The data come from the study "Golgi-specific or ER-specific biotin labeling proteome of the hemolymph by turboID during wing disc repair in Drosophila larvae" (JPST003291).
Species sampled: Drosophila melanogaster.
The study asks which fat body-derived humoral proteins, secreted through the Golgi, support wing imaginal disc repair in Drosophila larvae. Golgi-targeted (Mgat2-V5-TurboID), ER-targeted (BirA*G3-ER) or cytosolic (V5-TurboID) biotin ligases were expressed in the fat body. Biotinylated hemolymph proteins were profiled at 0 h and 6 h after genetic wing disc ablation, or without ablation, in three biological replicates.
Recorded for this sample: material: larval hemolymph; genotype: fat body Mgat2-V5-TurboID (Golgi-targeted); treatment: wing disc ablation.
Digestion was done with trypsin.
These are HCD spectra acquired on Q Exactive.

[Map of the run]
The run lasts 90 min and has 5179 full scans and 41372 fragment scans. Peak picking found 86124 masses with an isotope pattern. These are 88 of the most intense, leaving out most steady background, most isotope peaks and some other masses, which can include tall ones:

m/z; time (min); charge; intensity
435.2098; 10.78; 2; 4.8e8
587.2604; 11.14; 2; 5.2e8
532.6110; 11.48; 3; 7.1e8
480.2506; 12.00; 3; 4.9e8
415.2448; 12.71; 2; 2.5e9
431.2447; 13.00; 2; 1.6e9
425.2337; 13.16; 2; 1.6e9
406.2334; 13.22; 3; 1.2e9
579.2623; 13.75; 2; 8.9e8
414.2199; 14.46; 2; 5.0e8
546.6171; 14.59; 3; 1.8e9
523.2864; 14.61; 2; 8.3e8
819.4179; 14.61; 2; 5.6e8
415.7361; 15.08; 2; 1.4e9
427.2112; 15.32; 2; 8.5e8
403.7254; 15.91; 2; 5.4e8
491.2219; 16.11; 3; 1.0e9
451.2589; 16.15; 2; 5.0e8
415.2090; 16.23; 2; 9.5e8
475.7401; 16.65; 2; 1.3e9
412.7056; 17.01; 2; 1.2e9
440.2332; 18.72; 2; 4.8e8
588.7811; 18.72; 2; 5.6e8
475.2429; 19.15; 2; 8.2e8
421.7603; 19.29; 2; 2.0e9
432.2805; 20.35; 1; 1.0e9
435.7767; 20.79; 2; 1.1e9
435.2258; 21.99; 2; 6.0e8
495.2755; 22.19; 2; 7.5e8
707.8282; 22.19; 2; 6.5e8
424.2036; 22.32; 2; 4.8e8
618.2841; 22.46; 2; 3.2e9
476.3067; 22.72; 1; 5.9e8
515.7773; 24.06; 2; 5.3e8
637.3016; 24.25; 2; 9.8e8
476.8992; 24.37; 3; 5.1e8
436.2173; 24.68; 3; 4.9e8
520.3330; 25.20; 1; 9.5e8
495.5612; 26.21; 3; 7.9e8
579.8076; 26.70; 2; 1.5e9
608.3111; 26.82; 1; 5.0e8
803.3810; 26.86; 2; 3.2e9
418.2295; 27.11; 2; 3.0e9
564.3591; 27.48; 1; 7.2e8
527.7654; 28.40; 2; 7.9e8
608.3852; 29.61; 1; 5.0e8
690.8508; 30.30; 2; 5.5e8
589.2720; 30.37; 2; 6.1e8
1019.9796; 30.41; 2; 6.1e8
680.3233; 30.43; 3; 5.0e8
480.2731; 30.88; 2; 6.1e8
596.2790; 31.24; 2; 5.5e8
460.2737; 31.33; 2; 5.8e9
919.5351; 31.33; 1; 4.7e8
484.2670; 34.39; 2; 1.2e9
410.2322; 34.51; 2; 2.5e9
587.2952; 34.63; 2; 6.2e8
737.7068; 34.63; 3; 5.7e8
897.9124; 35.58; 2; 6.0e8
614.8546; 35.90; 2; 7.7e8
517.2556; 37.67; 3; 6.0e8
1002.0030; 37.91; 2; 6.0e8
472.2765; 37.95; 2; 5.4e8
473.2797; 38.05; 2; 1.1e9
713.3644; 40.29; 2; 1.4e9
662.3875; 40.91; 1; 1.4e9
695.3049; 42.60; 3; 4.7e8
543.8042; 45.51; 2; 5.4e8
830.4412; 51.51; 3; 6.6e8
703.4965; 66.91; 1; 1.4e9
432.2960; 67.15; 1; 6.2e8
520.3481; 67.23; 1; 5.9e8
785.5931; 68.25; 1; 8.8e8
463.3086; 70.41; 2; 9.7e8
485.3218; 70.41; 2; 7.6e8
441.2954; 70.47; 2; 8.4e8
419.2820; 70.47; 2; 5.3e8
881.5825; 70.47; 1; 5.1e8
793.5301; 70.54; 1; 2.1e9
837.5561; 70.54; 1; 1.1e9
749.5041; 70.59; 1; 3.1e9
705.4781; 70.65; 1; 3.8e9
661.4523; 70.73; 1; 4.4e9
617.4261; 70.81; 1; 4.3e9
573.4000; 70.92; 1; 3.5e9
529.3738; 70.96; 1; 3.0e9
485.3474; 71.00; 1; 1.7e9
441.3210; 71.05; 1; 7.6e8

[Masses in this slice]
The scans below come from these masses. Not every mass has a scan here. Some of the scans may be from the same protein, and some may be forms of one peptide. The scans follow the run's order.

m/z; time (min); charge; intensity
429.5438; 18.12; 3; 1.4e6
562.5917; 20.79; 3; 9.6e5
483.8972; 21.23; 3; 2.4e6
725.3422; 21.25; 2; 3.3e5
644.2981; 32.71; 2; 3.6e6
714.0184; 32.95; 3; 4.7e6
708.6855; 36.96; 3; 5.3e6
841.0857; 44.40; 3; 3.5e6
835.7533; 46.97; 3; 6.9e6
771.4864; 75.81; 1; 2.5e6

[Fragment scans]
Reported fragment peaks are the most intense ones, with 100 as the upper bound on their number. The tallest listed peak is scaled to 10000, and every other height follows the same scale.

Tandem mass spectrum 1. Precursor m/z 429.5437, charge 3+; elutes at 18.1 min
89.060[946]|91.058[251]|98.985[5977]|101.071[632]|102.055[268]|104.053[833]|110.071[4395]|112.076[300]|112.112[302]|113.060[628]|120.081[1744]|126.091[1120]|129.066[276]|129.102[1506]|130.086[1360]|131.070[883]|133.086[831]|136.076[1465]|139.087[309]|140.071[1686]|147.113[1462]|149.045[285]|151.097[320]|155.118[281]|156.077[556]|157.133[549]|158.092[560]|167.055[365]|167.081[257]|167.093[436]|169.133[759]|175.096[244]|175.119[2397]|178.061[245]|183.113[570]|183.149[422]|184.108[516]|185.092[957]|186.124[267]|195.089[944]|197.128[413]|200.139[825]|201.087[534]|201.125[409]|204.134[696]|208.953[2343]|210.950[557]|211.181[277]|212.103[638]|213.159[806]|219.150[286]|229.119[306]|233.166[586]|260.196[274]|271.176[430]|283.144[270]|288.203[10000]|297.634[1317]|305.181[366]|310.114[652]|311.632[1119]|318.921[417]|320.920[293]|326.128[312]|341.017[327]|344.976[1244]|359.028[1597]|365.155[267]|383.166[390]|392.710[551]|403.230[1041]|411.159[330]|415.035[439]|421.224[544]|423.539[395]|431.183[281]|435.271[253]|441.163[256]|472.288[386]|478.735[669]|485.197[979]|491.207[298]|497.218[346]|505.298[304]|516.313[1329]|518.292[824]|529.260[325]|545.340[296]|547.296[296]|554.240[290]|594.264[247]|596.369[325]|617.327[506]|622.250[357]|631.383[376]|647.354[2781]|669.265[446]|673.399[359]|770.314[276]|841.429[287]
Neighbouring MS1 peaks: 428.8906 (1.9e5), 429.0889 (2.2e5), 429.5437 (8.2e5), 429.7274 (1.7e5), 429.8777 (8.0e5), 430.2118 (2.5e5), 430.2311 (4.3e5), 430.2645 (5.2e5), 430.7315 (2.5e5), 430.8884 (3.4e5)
Best hit: QTTDGHMIDLR
Est. probability: 99%
Other contenders: n/a
Explained peaks:
a1: 101.071
immonium M: 104.053
immonium H: 110.071
y1-NH3: 158.092
y1: 175.119
b2-H2O: 212.103
y2-NH3: 271.176
y2: 288.203
internal DGH: 310.114
b6-H2O++: 311.632
internal GHM: 326.128
y6++: 392.710
y3: 403.230
internal TDGH: 411.159
y7++: 421.224
prec-H2O+++: 423.539
y8++: 478.735
b5-H2O: 485.197
b9-H2O++: 491.207
internal HMID: 497.218
y4: 516.313
y9++: 529.260
y5: 647.354
y7: 841.429

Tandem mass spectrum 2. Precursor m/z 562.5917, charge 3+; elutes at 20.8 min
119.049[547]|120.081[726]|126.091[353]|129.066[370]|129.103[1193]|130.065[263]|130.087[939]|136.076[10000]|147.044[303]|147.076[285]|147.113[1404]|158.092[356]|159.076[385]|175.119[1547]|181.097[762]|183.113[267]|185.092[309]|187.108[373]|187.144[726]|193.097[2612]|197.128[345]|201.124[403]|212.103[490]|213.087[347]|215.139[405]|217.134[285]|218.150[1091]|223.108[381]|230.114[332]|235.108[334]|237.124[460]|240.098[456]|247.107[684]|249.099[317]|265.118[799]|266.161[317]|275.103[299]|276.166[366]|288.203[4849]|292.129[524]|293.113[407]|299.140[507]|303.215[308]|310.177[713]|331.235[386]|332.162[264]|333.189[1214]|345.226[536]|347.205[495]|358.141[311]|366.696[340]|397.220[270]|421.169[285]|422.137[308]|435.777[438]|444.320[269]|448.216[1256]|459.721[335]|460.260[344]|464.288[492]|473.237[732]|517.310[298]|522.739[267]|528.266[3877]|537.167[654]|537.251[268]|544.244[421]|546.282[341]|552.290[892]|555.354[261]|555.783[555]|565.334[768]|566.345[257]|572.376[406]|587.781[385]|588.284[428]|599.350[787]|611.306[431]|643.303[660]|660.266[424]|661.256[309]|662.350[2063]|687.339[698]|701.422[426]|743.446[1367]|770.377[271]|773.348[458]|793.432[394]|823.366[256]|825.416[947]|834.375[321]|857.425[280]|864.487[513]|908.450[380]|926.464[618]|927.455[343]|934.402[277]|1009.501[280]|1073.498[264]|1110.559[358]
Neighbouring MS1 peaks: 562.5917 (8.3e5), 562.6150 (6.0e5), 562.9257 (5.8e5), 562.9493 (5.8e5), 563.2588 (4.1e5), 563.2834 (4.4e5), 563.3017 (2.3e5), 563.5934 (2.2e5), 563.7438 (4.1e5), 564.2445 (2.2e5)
Best hit: unassigned

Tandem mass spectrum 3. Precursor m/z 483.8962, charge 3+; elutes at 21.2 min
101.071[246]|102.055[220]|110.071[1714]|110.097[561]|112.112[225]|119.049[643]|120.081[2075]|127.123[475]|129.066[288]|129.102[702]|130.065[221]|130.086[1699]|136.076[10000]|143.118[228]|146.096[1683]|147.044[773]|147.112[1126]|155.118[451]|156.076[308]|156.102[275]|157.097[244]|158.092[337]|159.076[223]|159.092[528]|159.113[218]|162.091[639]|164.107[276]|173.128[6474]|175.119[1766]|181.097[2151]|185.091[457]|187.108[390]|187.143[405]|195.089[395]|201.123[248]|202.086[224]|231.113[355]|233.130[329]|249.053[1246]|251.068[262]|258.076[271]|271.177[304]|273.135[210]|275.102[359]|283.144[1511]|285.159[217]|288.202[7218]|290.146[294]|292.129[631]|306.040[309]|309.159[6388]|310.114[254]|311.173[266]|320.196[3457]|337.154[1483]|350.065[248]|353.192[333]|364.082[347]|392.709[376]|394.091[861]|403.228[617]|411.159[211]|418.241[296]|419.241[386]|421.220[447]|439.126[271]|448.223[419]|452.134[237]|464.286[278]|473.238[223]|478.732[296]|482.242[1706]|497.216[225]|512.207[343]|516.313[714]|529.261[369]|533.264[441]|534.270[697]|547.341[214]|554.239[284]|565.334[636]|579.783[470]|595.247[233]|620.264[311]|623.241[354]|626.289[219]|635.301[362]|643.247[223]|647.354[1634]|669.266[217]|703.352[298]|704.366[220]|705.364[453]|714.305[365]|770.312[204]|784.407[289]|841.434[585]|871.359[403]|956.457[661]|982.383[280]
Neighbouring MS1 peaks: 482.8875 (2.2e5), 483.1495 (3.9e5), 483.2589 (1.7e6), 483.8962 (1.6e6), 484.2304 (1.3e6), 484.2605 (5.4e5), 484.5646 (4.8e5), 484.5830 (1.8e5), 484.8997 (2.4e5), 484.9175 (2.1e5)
Against scan 1, this peptide measures about 163.06 Da heavier. The peaks in common include that scan's y3, y4, y5, y6++, y7, y7++, y8++ and y9++.
Best hit: YQTTDGHMIDLR
Est. probability: 99%
Other contenders: n/a
Explained peaks:
immonium Q: 101.071
immonium H: 110.071
immonium Y: 136.076
y1-NH3: 158.092
y1: 175.119
y2-NH3: 271.177
b2-NH3: 275.102
y2: 288.202
b2: 292.129
internal DGH: 310.114
y6++: 392.709
y3: 403.228
internal TDGH: 411.159
y7++: 421.220
y8++: 478.732
internal HMID: 497.216
y4: 516.313
y9++: 529.261
y10++: 579.783
y11-NH3++: 635.301
y5: 647.354
y6: 784.407
y7: 841.434
y8: 956.457

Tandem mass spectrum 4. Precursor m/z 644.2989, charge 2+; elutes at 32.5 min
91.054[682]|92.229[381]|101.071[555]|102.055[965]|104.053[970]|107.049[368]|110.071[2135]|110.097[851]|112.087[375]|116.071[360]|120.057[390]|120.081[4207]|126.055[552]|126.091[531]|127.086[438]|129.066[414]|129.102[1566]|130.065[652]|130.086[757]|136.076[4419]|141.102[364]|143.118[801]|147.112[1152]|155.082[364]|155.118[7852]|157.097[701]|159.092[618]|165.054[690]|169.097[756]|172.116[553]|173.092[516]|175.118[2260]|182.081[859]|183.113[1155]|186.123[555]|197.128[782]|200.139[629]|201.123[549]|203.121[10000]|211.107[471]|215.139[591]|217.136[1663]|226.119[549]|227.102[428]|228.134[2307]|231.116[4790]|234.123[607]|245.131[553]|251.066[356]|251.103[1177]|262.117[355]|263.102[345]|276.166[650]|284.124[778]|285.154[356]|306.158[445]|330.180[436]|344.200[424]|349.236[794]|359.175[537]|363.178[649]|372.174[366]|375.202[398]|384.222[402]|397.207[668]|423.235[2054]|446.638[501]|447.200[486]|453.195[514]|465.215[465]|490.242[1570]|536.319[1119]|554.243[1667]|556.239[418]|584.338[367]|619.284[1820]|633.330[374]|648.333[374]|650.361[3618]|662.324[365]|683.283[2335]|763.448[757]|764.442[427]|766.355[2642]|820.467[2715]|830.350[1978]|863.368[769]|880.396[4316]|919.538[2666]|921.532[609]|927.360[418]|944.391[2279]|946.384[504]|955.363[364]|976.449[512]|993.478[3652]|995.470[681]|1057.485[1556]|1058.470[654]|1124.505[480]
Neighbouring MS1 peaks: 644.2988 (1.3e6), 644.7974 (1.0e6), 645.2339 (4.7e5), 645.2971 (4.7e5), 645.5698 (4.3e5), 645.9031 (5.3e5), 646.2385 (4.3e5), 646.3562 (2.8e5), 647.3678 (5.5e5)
Best hit: VMLNFETM[+15.9949]MR
Est. probability: 90%
Other contenders: VMLNFETMM[+15.9949]R (10%)
Too few site-determining ions to place the modification firmly.
Explained peaks (top candidate):
immonium E: 102.055
immonium M: 104.053
immonium R-NH3: 112.087
immonium F: 120.081
y1: 175.118
a2: 203.121
b2: 231.116
y2: 306.158
b3: 344.200
internal MLN: 359.175
internal LNF: 375.202
y3: 453.195
y4-CH4SO: 490.242
y4: 554.243
y5-CH4SO: 619.284
y5: 683.283
y6-CH4SO: 766.355
y6: 830.350
y7-CH4SO: 880.396
y7-NH3: 927.360
y7: 944.391
y8-CH4SO: 993.478
y8: 1057.485

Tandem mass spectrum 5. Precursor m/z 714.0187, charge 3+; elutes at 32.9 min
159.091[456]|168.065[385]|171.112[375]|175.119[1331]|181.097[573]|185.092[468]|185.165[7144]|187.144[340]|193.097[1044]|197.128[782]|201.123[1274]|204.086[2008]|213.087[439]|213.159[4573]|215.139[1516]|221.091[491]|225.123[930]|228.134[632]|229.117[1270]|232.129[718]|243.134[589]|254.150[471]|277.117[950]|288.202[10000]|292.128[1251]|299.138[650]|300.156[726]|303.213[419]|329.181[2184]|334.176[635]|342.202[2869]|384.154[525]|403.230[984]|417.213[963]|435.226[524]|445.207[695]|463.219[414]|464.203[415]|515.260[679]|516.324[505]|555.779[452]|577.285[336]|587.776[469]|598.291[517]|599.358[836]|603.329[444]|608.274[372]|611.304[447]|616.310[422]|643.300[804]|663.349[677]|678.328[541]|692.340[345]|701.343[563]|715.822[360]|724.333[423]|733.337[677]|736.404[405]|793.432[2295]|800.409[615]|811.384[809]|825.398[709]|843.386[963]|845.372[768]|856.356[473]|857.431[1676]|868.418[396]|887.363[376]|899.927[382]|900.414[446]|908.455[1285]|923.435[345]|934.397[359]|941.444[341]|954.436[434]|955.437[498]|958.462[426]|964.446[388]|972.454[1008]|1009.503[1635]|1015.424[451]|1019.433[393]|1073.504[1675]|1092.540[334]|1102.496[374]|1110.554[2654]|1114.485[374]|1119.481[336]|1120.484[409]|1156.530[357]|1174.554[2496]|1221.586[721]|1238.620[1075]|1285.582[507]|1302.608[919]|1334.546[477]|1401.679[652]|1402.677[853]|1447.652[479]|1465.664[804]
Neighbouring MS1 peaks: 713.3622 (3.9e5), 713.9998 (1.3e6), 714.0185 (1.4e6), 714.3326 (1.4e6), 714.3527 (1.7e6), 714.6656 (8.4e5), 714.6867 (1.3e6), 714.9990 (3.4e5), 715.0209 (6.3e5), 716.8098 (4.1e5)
Compared with scan 3, this peptide measures about 690.37 Da heavier. Shared peaks include that scan's y1, y2 and y3.
Best hit: IVELGYYQTTDGHM[+15.9949]IDLR
Est. probability: 99%
Other contenders: n/a
Explained peaks:
internal LG: 171.112
y1: 175.119
a2: 185.165
internal GY-CO: 193.097
internal VE-CO: 201.123
b2: 213.159
internal EL-CO: 215.139
internal GY: 221.091
internal EL-H2O: 225.123
internal VE: 229.117
internal EL: 243.134
y2: 288.202
internal YQ: 292.128
internal ELG: 300.156
internal LGY: 334.176
b3: 342.202
internal GYY: 384.154
y3: 403.230
internal ELGY: 463.219
y10-CH4SO++: 555.779
y10++: 587.776
y11-NH3++: 643.300
y5: 663.349
y12-CH4SO++: 701.343
y12-H2O++: 724.333
y12++: 733.337
y7-CH4SO: 793.432
y6: 800.409
y14-CH4SO++: 811.384
y14++: 843.386
y7: 857.431
y15++: 899.927
y8-CH4SO: 908.455
y8-H2O: 954.436
y8-NH3: 955.437
y16++: 964.446
y8: 972.454
y9-CH4SO: 1009.503
y9: 1073.504
y10-CH4SO: 1110.554
y10-H2O: 1156.530
y10: 1174.554
y11-CH4SO: 1238.620
y11-NH3: 1285.582
y11: 1302.608
y12-CH4SO: 1401.679
y12-CH4SO isotope: 1402.677
y12-H2O: 1447.652
y12: 1465.664

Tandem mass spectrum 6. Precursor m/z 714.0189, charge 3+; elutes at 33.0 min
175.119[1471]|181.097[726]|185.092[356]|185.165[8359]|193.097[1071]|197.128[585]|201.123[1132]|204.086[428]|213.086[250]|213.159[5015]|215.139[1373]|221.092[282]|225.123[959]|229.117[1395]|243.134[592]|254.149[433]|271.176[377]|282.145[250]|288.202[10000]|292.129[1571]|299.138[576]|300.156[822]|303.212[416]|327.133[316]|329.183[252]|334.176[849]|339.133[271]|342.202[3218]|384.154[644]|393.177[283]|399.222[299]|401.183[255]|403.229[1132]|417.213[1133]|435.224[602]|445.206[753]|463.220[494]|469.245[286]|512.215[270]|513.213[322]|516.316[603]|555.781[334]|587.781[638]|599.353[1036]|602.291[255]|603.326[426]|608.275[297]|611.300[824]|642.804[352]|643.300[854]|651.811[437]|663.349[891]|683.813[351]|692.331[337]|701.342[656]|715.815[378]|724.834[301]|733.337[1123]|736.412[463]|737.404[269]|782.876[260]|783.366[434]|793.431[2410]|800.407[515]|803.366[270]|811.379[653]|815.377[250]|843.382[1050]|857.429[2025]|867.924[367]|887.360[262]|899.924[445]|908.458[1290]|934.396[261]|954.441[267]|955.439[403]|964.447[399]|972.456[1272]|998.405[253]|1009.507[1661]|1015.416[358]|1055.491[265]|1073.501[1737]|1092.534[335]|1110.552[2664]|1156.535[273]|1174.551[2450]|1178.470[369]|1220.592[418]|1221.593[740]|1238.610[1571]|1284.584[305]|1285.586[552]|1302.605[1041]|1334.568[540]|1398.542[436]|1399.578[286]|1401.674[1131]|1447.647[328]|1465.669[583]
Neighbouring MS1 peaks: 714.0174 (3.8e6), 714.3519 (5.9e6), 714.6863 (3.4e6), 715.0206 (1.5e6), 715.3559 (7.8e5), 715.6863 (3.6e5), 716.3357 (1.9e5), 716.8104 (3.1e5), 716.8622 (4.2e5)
Same precursor as scan 5 and at about the same time. The peaks in common include scan 5's y10, y10++, y11, y12, y12++, y14++, y15++ and y16++.
Best hit: IVELGYYQTTDGHM[+15.9949]IDLR
Est. probability: 99%
Other contenders: n/a
Explained peaks:
y1: 175.119
a2: 185.165
internal GY-CO: 193.097
internal VE-CO: 201.123
b2: 213.159
internal EL-CO: 215.139
internal GY: 221.092
internal EL-H2O: 225.123
internal VE: 229.117
internal EL: 243.134
y2-NH3: 271.176
internal ELG-H2O: 282.145
y2: 288.202
internal YQ: 292.129
internal YY-CO: 299.138
internal ELG: 300.156
internal YY: 327.133
internal LGY: 334.176
b3: 342.202
internal GYY: 384.154
internal YQT: 393.177
internal VELG: 399.222
y3: 403.229
internal ELGY: 463.220
internal GYYQ: 512.215
internal HM[+15.9949]ID: 513.213
y4: 516.316
y10-CH4SO++: 555.781
y10++: 587.781
y5-CH4SO: 599.353
y11-H2O++: 642.804
y11-NH3++: 643.300
y11++: 651.811
y5: 663.349
y12-CH4SO++: 701.342
y12++: 733.337
y6-CH4SO: 736.412
y7-CH4SO: 793.431
y6: 800.407
y14-CH4SO++: 811.379
y14++: 843.382
y7: 857.429
y15-CH4SO++: 867.924
y15++: 899.924
y8-CH4SO: 908.458
y8-H2O: 954.441
y16++: 964.447
y8: 972.456
y9-CH4SO: 1009.507
y9-H2O: 1055.491
y9: 1073.501
y10-CH4SO: 1110.552
y10-H2O: 1156.535
y10: 1174.551
y11-CH4SO: 1238.610
y11-NH3: 1285.586
y11: 1302.605
y12-CH4SO: 1401.674
y12: 1465.669

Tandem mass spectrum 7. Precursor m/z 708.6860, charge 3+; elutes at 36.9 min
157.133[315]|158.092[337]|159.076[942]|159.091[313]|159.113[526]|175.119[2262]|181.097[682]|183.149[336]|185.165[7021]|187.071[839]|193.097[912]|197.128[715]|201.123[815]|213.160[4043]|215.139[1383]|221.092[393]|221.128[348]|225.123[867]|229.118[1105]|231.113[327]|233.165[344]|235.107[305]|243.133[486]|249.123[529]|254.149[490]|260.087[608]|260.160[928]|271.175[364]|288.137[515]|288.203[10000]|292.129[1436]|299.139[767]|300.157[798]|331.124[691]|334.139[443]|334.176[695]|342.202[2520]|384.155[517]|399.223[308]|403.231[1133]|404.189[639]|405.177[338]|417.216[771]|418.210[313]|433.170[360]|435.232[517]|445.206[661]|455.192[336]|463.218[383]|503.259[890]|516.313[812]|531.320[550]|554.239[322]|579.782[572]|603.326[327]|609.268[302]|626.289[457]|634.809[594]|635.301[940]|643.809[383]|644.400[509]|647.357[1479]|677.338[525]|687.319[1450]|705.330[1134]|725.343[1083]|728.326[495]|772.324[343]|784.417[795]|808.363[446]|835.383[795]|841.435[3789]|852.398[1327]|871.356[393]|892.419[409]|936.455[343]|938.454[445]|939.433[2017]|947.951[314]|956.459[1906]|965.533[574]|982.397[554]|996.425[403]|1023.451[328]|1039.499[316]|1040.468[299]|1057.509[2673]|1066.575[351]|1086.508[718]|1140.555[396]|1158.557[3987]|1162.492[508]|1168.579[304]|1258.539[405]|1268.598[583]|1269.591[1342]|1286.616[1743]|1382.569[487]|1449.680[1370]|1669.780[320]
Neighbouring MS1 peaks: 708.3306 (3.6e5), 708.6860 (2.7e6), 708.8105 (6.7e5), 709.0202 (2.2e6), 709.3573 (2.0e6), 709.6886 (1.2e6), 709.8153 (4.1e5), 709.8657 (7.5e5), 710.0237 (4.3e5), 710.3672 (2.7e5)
Compared with scan 5, this peptide measures about 16.00 Da lighter. The peaks in common include that scan's b2, b3, y1, y2 and y3. Moved by the same mass: that scan's y5 to 647.357, y6 to 784.417, y7 to 841.435, y8 to 956.459, y9 to 1057.509.
Best hit: IVELGYYQTTDGHMIDLR
Est. probability: 99%
Other contenders: n/a
Explained peaks:
y1-NH3: 158.092
y1: 175.119
a2: 185.165
internal GY-CO: 193.097
internal VE-CO: 201.123
b2: 213.160
internal EL-CO: 215.139
internal GY: 221.092
internal EL-H2O: 225.123
internal VE: 229.118
internal EL: 243.133
y2-NH3: 271.175
y2: 288.203
internal YQ: 292.129
internal ELG: 300.157
internal LGY: 334.176
b3: 342.202
internal GYY: 384.155
internal VELG: 399.223
y3: 403.231
internal YYQ: 455.192
internal ELGY: 463.218
y4: 516.313
y10++: 579.782
y11-H2O++: 634.809
y11-NH3++: 635.301
y11++: 643.809
y5: 647.357
y12++: 725.343
y6: 784.417
y14++: 835.383
y7: 841.435
y8-H2O: 938.454
y8-NH3: 939.433
y8: 956.459
y9-H2O: 1039.499
y9: 1057.509
y10-H2O: 1140.555
y10: 1158.557
b10: 1168.579
y11-H2O: 1268.598
y11-NH3: 1269.591
y11: 1286.616
y12: 1449.680

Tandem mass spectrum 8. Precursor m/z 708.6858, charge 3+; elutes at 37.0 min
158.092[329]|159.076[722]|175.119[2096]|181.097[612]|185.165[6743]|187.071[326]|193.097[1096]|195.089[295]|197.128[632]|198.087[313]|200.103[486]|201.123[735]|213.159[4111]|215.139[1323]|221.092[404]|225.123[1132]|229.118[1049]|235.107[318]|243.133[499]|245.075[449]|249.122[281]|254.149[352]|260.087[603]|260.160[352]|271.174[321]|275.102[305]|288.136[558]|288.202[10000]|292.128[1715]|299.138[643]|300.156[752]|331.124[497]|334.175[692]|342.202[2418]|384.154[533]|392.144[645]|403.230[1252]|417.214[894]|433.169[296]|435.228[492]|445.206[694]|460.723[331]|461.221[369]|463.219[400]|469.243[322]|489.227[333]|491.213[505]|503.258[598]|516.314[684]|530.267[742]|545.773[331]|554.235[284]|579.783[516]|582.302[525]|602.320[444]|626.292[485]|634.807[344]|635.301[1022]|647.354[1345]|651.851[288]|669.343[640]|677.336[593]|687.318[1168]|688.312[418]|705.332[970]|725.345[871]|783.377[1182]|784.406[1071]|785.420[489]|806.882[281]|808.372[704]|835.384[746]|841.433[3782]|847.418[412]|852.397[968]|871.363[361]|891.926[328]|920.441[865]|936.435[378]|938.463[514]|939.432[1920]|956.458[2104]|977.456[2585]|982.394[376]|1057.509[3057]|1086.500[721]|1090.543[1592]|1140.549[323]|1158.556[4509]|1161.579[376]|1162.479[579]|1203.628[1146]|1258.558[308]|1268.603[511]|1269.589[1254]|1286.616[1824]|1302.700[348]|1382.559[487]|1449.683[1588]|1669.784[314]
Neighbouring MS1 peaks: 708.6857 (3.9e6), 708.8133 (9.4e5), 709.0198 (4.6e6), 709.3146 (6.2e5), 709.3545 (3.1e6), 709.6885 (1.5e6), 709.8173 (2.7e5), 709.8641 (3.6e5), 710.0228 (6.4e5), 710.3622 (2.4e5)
Same precursor as scan 7 and at about the same time. The peaks in common include that scan's y8, y9, y10, y10++, y11, y12, y12++ and y14++.
Best hit: IVELGYYQTTDGHMIDLR
Est. probability: 99%
Other contenders: n/a
Explained peaks:
y1-NH3: 158.092
y1: 175.119
a2: 185.165
internal GY-CO: 193.097
internal GH: 195.089
internal VE-CO: 201.123
b2: 213.159
internal EL-CO: 215.139
internal GY: 221.092
internal EL-H2O: 225.123
internal VE: 229.118
internal EL: 243.133
y2-NH3: 271.174
y2: 288.202
internal YQ: 292.128
internal ELG: 300.156
internal LGY: 334.175
b3: 342.202
internal GYY: 384.154
y3: 403.230
internal ELGY: 463.219
y4: 516.314
y10++: 579.783
y11-H2O++: 634.807
y11-NH3++: 635.301
y5: 647.354
y12++: 725.345
y6: 784.406
y14++: 835.384
y7: 841.433
y15++: 891.926
y8-NH3: 939.432
y8: 956.458
y9: 1057.509
y10-H2O: 1140.549
y10: 1158.556
y11-H2O: 1268.603
y11-NH3: 1269.589
y11: 1286.616
y12: 1449.683

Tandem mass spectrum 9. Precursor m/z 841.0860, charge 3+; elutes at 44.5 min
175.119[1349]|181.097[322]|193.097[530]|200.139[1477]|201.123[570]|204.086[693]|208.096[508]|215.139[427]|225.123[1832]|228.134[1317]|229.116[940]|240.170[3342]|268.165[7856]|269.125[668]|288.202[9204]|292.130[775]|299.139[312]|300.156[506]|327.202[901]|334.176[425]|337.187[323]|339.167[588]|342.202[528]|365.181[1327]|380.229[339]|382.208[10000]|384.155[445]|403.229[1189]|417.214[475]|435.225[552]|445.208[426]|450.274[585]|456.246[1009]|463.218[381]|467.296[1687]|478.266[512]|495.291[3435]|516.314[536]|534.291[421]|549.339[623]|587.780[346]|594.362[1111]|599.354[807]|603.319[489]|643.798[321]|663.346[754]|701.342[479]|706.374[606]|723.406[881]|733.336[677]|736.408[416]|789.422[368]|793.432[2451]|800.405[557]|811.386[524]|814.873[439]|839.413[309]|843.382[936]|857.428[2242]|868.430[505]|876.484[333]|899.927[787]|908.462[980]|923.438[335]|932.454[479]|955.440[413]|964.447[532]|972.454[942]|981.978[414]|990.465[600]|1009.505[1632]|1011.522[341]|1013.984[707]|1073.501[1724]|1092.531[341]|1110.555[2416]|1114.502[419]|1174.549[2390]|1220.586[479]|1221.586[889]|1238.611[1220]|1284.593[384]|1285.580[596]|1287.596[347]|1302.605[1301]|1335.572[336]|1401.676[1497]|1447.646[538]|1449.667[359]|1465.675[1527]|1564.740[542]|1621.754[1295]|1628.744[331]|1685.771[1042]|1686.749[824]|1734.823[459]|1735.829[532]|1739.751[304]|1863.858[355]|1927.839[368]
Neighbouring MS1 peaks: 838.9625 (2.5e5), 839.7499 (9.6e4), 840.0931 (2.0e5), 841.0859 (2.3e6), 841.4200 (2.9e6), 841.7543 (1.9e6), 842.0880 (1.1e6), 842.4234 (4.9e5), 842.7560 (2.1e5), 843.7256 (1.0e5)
Compared with scan 6, the neutral mass is about 381.20 Da heavier. Shared peaks include scan 6's y10, y10++, y11, y12, y12++, y14++, y15++ and y16++. Shifted by that mass: scan 6's b2 to 594.362 (b5 here), b3 to 723.406 (b6 here).
Best hit: [+26.0157]-IQNIVELGYYQTTDGHM[+15.9949]IDLR
Est. probability: 80%
Other contenders: none of these (20%)
Explained peaks:
y1: 175.119
internal NI-CO: 200.139
internal VE-CO: 201.123
internal NI: 228.134
internal VE: 229.116
a2: 240.170
b2: 268.165
y2: 288.202
internal YQ: 292.130
internal ELG: 300.156
internal NIV: 327.202
internal LGY: 334.176
internal IVE: 342.202
b3-NH3: 365.181
b3: 382.208
internal GYY: 384.155
y3: 403.229
internal NIVE: 456.246
internal ELGY: 463.218
a4: 467.296
b4-NH3: 478.266
b4: 495.291
y4: 516.314
y10++: 587.780
b5: 594.362
y5-CH4SO: 599.354
y5: 663.346
y12-CH4SO++: 701.342
b6-NH3: 706.374
b6: 723.406
y12++: 733.336
y6-CH4SO: 736.408
y7-CH4SO: 793.432
y6: 800.405
y14-CH4SO++: 811.386
y13++: 814.873
y7-H2O: 839.413
y14++: 843.382
y7: 857.428
b8-NH3: 876.484
y15++: 899.927
y8-CH4SO: 908.462
y8-NH3: 955.440
y16++: 964.447
y8: 972.454
y17-CH4SO++: 981.978
y9-CH4SO: 1009.505
y17++: 1013.984
y9: 1073.501
y10-CH4SO: 1110.555
y10: 1174.549
y11-CH4SO: 1238.611
y11-H2O: 1284.593
y11-NH3: 1285.580
y11: 1302.605
y12-CH4SO: 1401.676
y12-H2O: 1447.646
y12: 1465.675
y13-CH4SO: 1564.740
y14-CH4SO: 1621.754
y13: 1628.744
y14: 1685.771

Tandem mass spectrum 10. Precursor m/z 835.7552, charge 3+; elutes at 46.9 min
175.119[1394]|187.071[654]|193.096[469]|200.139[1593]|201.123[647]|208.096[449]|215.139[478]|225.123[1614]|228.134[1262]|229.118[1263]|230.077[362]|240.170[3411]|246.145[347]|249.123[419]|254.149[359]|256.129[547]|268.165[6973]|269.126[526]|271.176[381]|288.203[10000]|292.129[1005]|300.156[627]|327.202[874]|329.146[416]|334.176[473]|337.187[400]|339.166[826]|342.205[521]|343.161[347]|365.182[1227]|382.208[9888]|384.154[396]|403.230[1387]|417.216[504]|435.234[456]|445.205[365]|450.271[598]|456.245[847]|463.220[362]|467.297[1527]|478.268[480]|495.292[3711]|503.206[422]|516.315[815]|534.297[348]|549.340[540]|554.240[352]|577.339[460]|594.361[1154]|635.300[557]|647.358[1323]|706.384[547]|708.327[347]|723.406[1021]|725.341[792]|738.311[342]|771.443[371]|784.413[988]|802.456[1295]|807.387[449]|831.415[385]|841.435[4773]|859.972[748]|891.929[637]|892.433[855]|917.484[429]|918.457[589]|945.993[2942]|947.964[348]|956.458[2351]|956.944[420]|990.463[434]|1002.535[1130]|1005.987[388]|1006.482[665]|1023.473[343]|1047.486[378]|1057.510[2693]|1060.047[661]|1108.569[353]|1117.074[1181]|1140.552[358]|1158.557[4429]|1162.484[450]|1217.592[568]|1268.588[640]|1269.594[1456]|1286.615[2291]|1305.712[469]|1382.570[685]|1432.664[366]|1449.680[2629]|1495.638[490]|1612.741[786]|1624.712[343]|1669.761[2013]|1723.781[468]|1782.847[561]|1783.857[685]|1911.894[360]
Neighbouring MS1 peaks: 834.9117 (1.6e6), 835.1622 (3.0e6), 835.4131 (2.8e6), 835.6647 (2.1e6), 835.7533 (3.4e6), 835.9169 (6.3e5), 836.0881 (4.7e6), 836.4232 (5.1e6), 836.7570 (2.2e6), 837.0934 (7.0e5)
Relative to scan 7, this peptide measures about 381.21 Da heavier. The peaks in common include that scan's y6, y7, y8, y9, y10, y11, y12 and y12++. Moved by the same mass: scan 7's b2 to 594.361 (b5 here), b3 to 723.406 (b6 here).
Best hit: [+26.0157]-IQNIVELGYYQTTDGHMIDLR
Est. probability: 85%
Other contenders: none of these (15%)
Explained peaks:
y1: 175.119
internal NI-CO: 200.139
internal VE-CO: 201.123
internal NI: 228.134
internal VE: 229.118
a2: 240.170
b2: 268.165
y2-NH3: 271.176
y2: 288.203
internal YQ: 292.129
internal ELG: 300.156
internal NIV: 327.202
internal LGY: 334.176
internal IVE: 342.205
b3-NH3: 365.182
b3: 382.208
internal GYY: 384.154
y3: 403.230
internal NIVE: 456.245
internal ELGY: 463.220
a4: 467.297
b4-NH3: 478.268
b4: 495.292
y4: 516.315
b5-NH3: 577.339
b5: 594.361
y11-NH3++: 635.300
y5: 647.358
b6: 723.406
y12++: 725.341
y6: 784.413
y7: 841.435
y15++: 891.929
y15++ isotope: 892.433
y8: 956.458
y17++: 1005.987
y17++ isotope: 1006.482
y9: 1057.510
y10-H2O: 1140.552
y10: 1158.557
y11-NH3: 1269.594
y11: 1286.615
y12-NH3: 1432.664
y12: 1449.680
y13: 1612.741
y14: 1669.761
y15: 1782.847
y15 isotope: 1783.857
y16: 1911.894

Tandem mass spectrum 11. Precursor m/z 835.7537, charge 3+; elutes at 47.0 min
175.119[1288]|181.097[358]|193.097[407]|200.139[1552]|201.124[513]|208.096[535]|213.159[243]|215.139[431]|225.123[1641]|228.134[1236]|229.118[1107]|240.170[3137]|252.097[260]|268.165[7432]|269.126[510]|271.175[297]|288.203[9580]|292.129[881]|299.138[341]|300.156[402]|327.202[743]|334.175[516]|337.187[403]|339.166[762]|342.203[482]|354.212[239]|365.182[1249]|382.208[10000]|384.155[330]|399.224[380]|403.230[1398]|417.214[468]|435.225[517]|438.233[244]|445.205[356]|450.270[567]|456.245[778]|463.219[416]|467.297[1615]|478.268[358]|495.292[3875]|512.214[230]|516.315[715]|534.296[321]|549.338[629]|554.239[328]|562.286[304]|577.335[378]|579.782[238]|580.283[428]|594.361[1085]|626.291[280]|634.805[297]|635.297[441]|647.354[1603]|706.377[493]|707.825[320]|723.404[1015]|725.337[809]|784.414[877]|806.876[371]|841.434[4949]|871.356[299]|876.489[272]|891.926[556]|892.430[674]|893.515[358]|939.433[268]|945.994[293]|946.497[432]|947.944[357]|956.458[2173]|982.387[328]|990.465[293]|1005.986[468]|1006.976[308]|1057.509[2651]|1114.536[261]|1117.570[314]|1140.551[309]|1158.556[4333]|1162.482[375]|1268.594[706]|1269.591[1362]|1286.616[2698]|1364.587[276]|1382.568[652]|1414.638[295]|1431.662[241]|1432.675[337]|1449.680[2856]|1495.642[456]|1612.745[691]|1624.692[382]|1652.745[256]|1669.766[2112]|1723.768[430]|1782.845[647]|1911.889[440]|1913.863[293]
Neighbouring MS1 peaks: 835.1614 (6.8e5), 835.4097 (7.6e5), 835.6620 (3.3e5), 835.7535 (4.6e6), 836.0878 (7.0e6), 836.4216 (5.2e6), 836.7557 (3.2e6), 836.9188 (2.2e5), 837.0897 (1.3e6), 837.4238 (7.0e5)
The same precursor as scan 10 and at about the same time. The peaks in common include scan 10's y12, y12++, y13, y14, y15, y15++, y16 and y17++.
Best hit: [+26.0157]-IQNIVELGYYQTTDGHMIDLR
Est. probability: 80%
Other contenders: none of these (20%)
Explained peaks:
y1: 175.119
internal NI-CO: 200.139
internal VE-CO: 201.124
internal IV: 213.159
internal NI: 228.134
internal VE: 229.118
a2: 240.170
b2: 268.165
y2-NH3: 271.175
y2: 288.203
internal YQ: 292.129
internal ELG: 300.156
internal NIV: 327.202
internal LGY: 334.175
internal IVE: 342.203
a3: 354.212
b3-NH3: 365.182
b3: 382.208
internal GYY: 384.155
internal VELG: 399.224
y3: 403.230
internal NIVE: 456.245
internal ELGY: 463.219
a4: 467.297
b4-NH3: 478.268
b4: 495.292
internal GYYQ: 512.214
y4: 516.315
b5-NH3: 577.335
y10++: 579.782
b5: 594.361
y11-H2O++: 634.805
y11-NH3++: 635.297
y5: 647.354
b6-NH3: 706.377
b6: 723.404
y12++: 725.337
y6: 784.414
y13++: 806.876
y7: 841.434
b8-NH3: 876.489
y15++: 891.926
y15++ isotope: 892.430
b8: 893.515
y8-NH3: 939.433
y16-NH3++: 947.944
y8: 956.458
y17++: 1005.986
y9: 1057.509
y10-H2O: 1140.551
y10: 1158.556
y11-H2O: 1268.594
y11-NH3: 1269.591
y11: 1286.616
y12-H2O: 1431.662
y12-H2O isotope: 1432.675
y12: 1449.680
y13: 1612.745
y14-NH3: 1652.745
y14: 1669.766
y15: 1782.845
y16: 1911.889

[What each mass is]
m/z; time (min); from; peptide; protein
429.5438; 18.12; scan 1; QTTDGHMIDLR; Lsp1alpha
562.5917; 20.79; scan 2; unknown; -
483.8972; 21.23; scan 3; YQTTDGHMIDLR; Lsp1alpha
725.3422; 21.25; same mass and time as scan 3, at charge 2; YQTTDGHMIDLR; Lsp1alpha
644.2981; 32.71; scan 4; VMLNFETM[+15.9949]MR (site uncertain); Lsp1alpha (or a close relative)
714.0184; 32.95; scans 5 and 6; IVELGYYQTTDGHM[+15.9949]IDLR; Lsp1alpha
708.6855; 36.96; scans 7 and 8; IVELGYYQTTDGHMIDLR; Lsp1alpha
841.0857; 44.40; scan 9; [+26.0157]-IQNIVELGYYQTTDGHM[+15.9949]IDLR (uncertain); Lsp1alpha, if the peptide is right
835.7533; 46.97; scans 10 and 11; [+26.0157]-IQNIVELGYYQTTDGHMIDLR; Lsp1alpha
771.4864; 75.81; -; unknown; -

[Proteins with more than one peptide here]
- Scans 1, 3, 4, 5, 6, 7, 8 and 10: 5 peptides of Larval serum protein 1 alpha chain (Lsp1alpha, P11995). These scans cover residues 430-450 and 499-508 of its 816 residues. 1 of the peptides could also come from a close relative. Scans 9 and 11 may belong here too.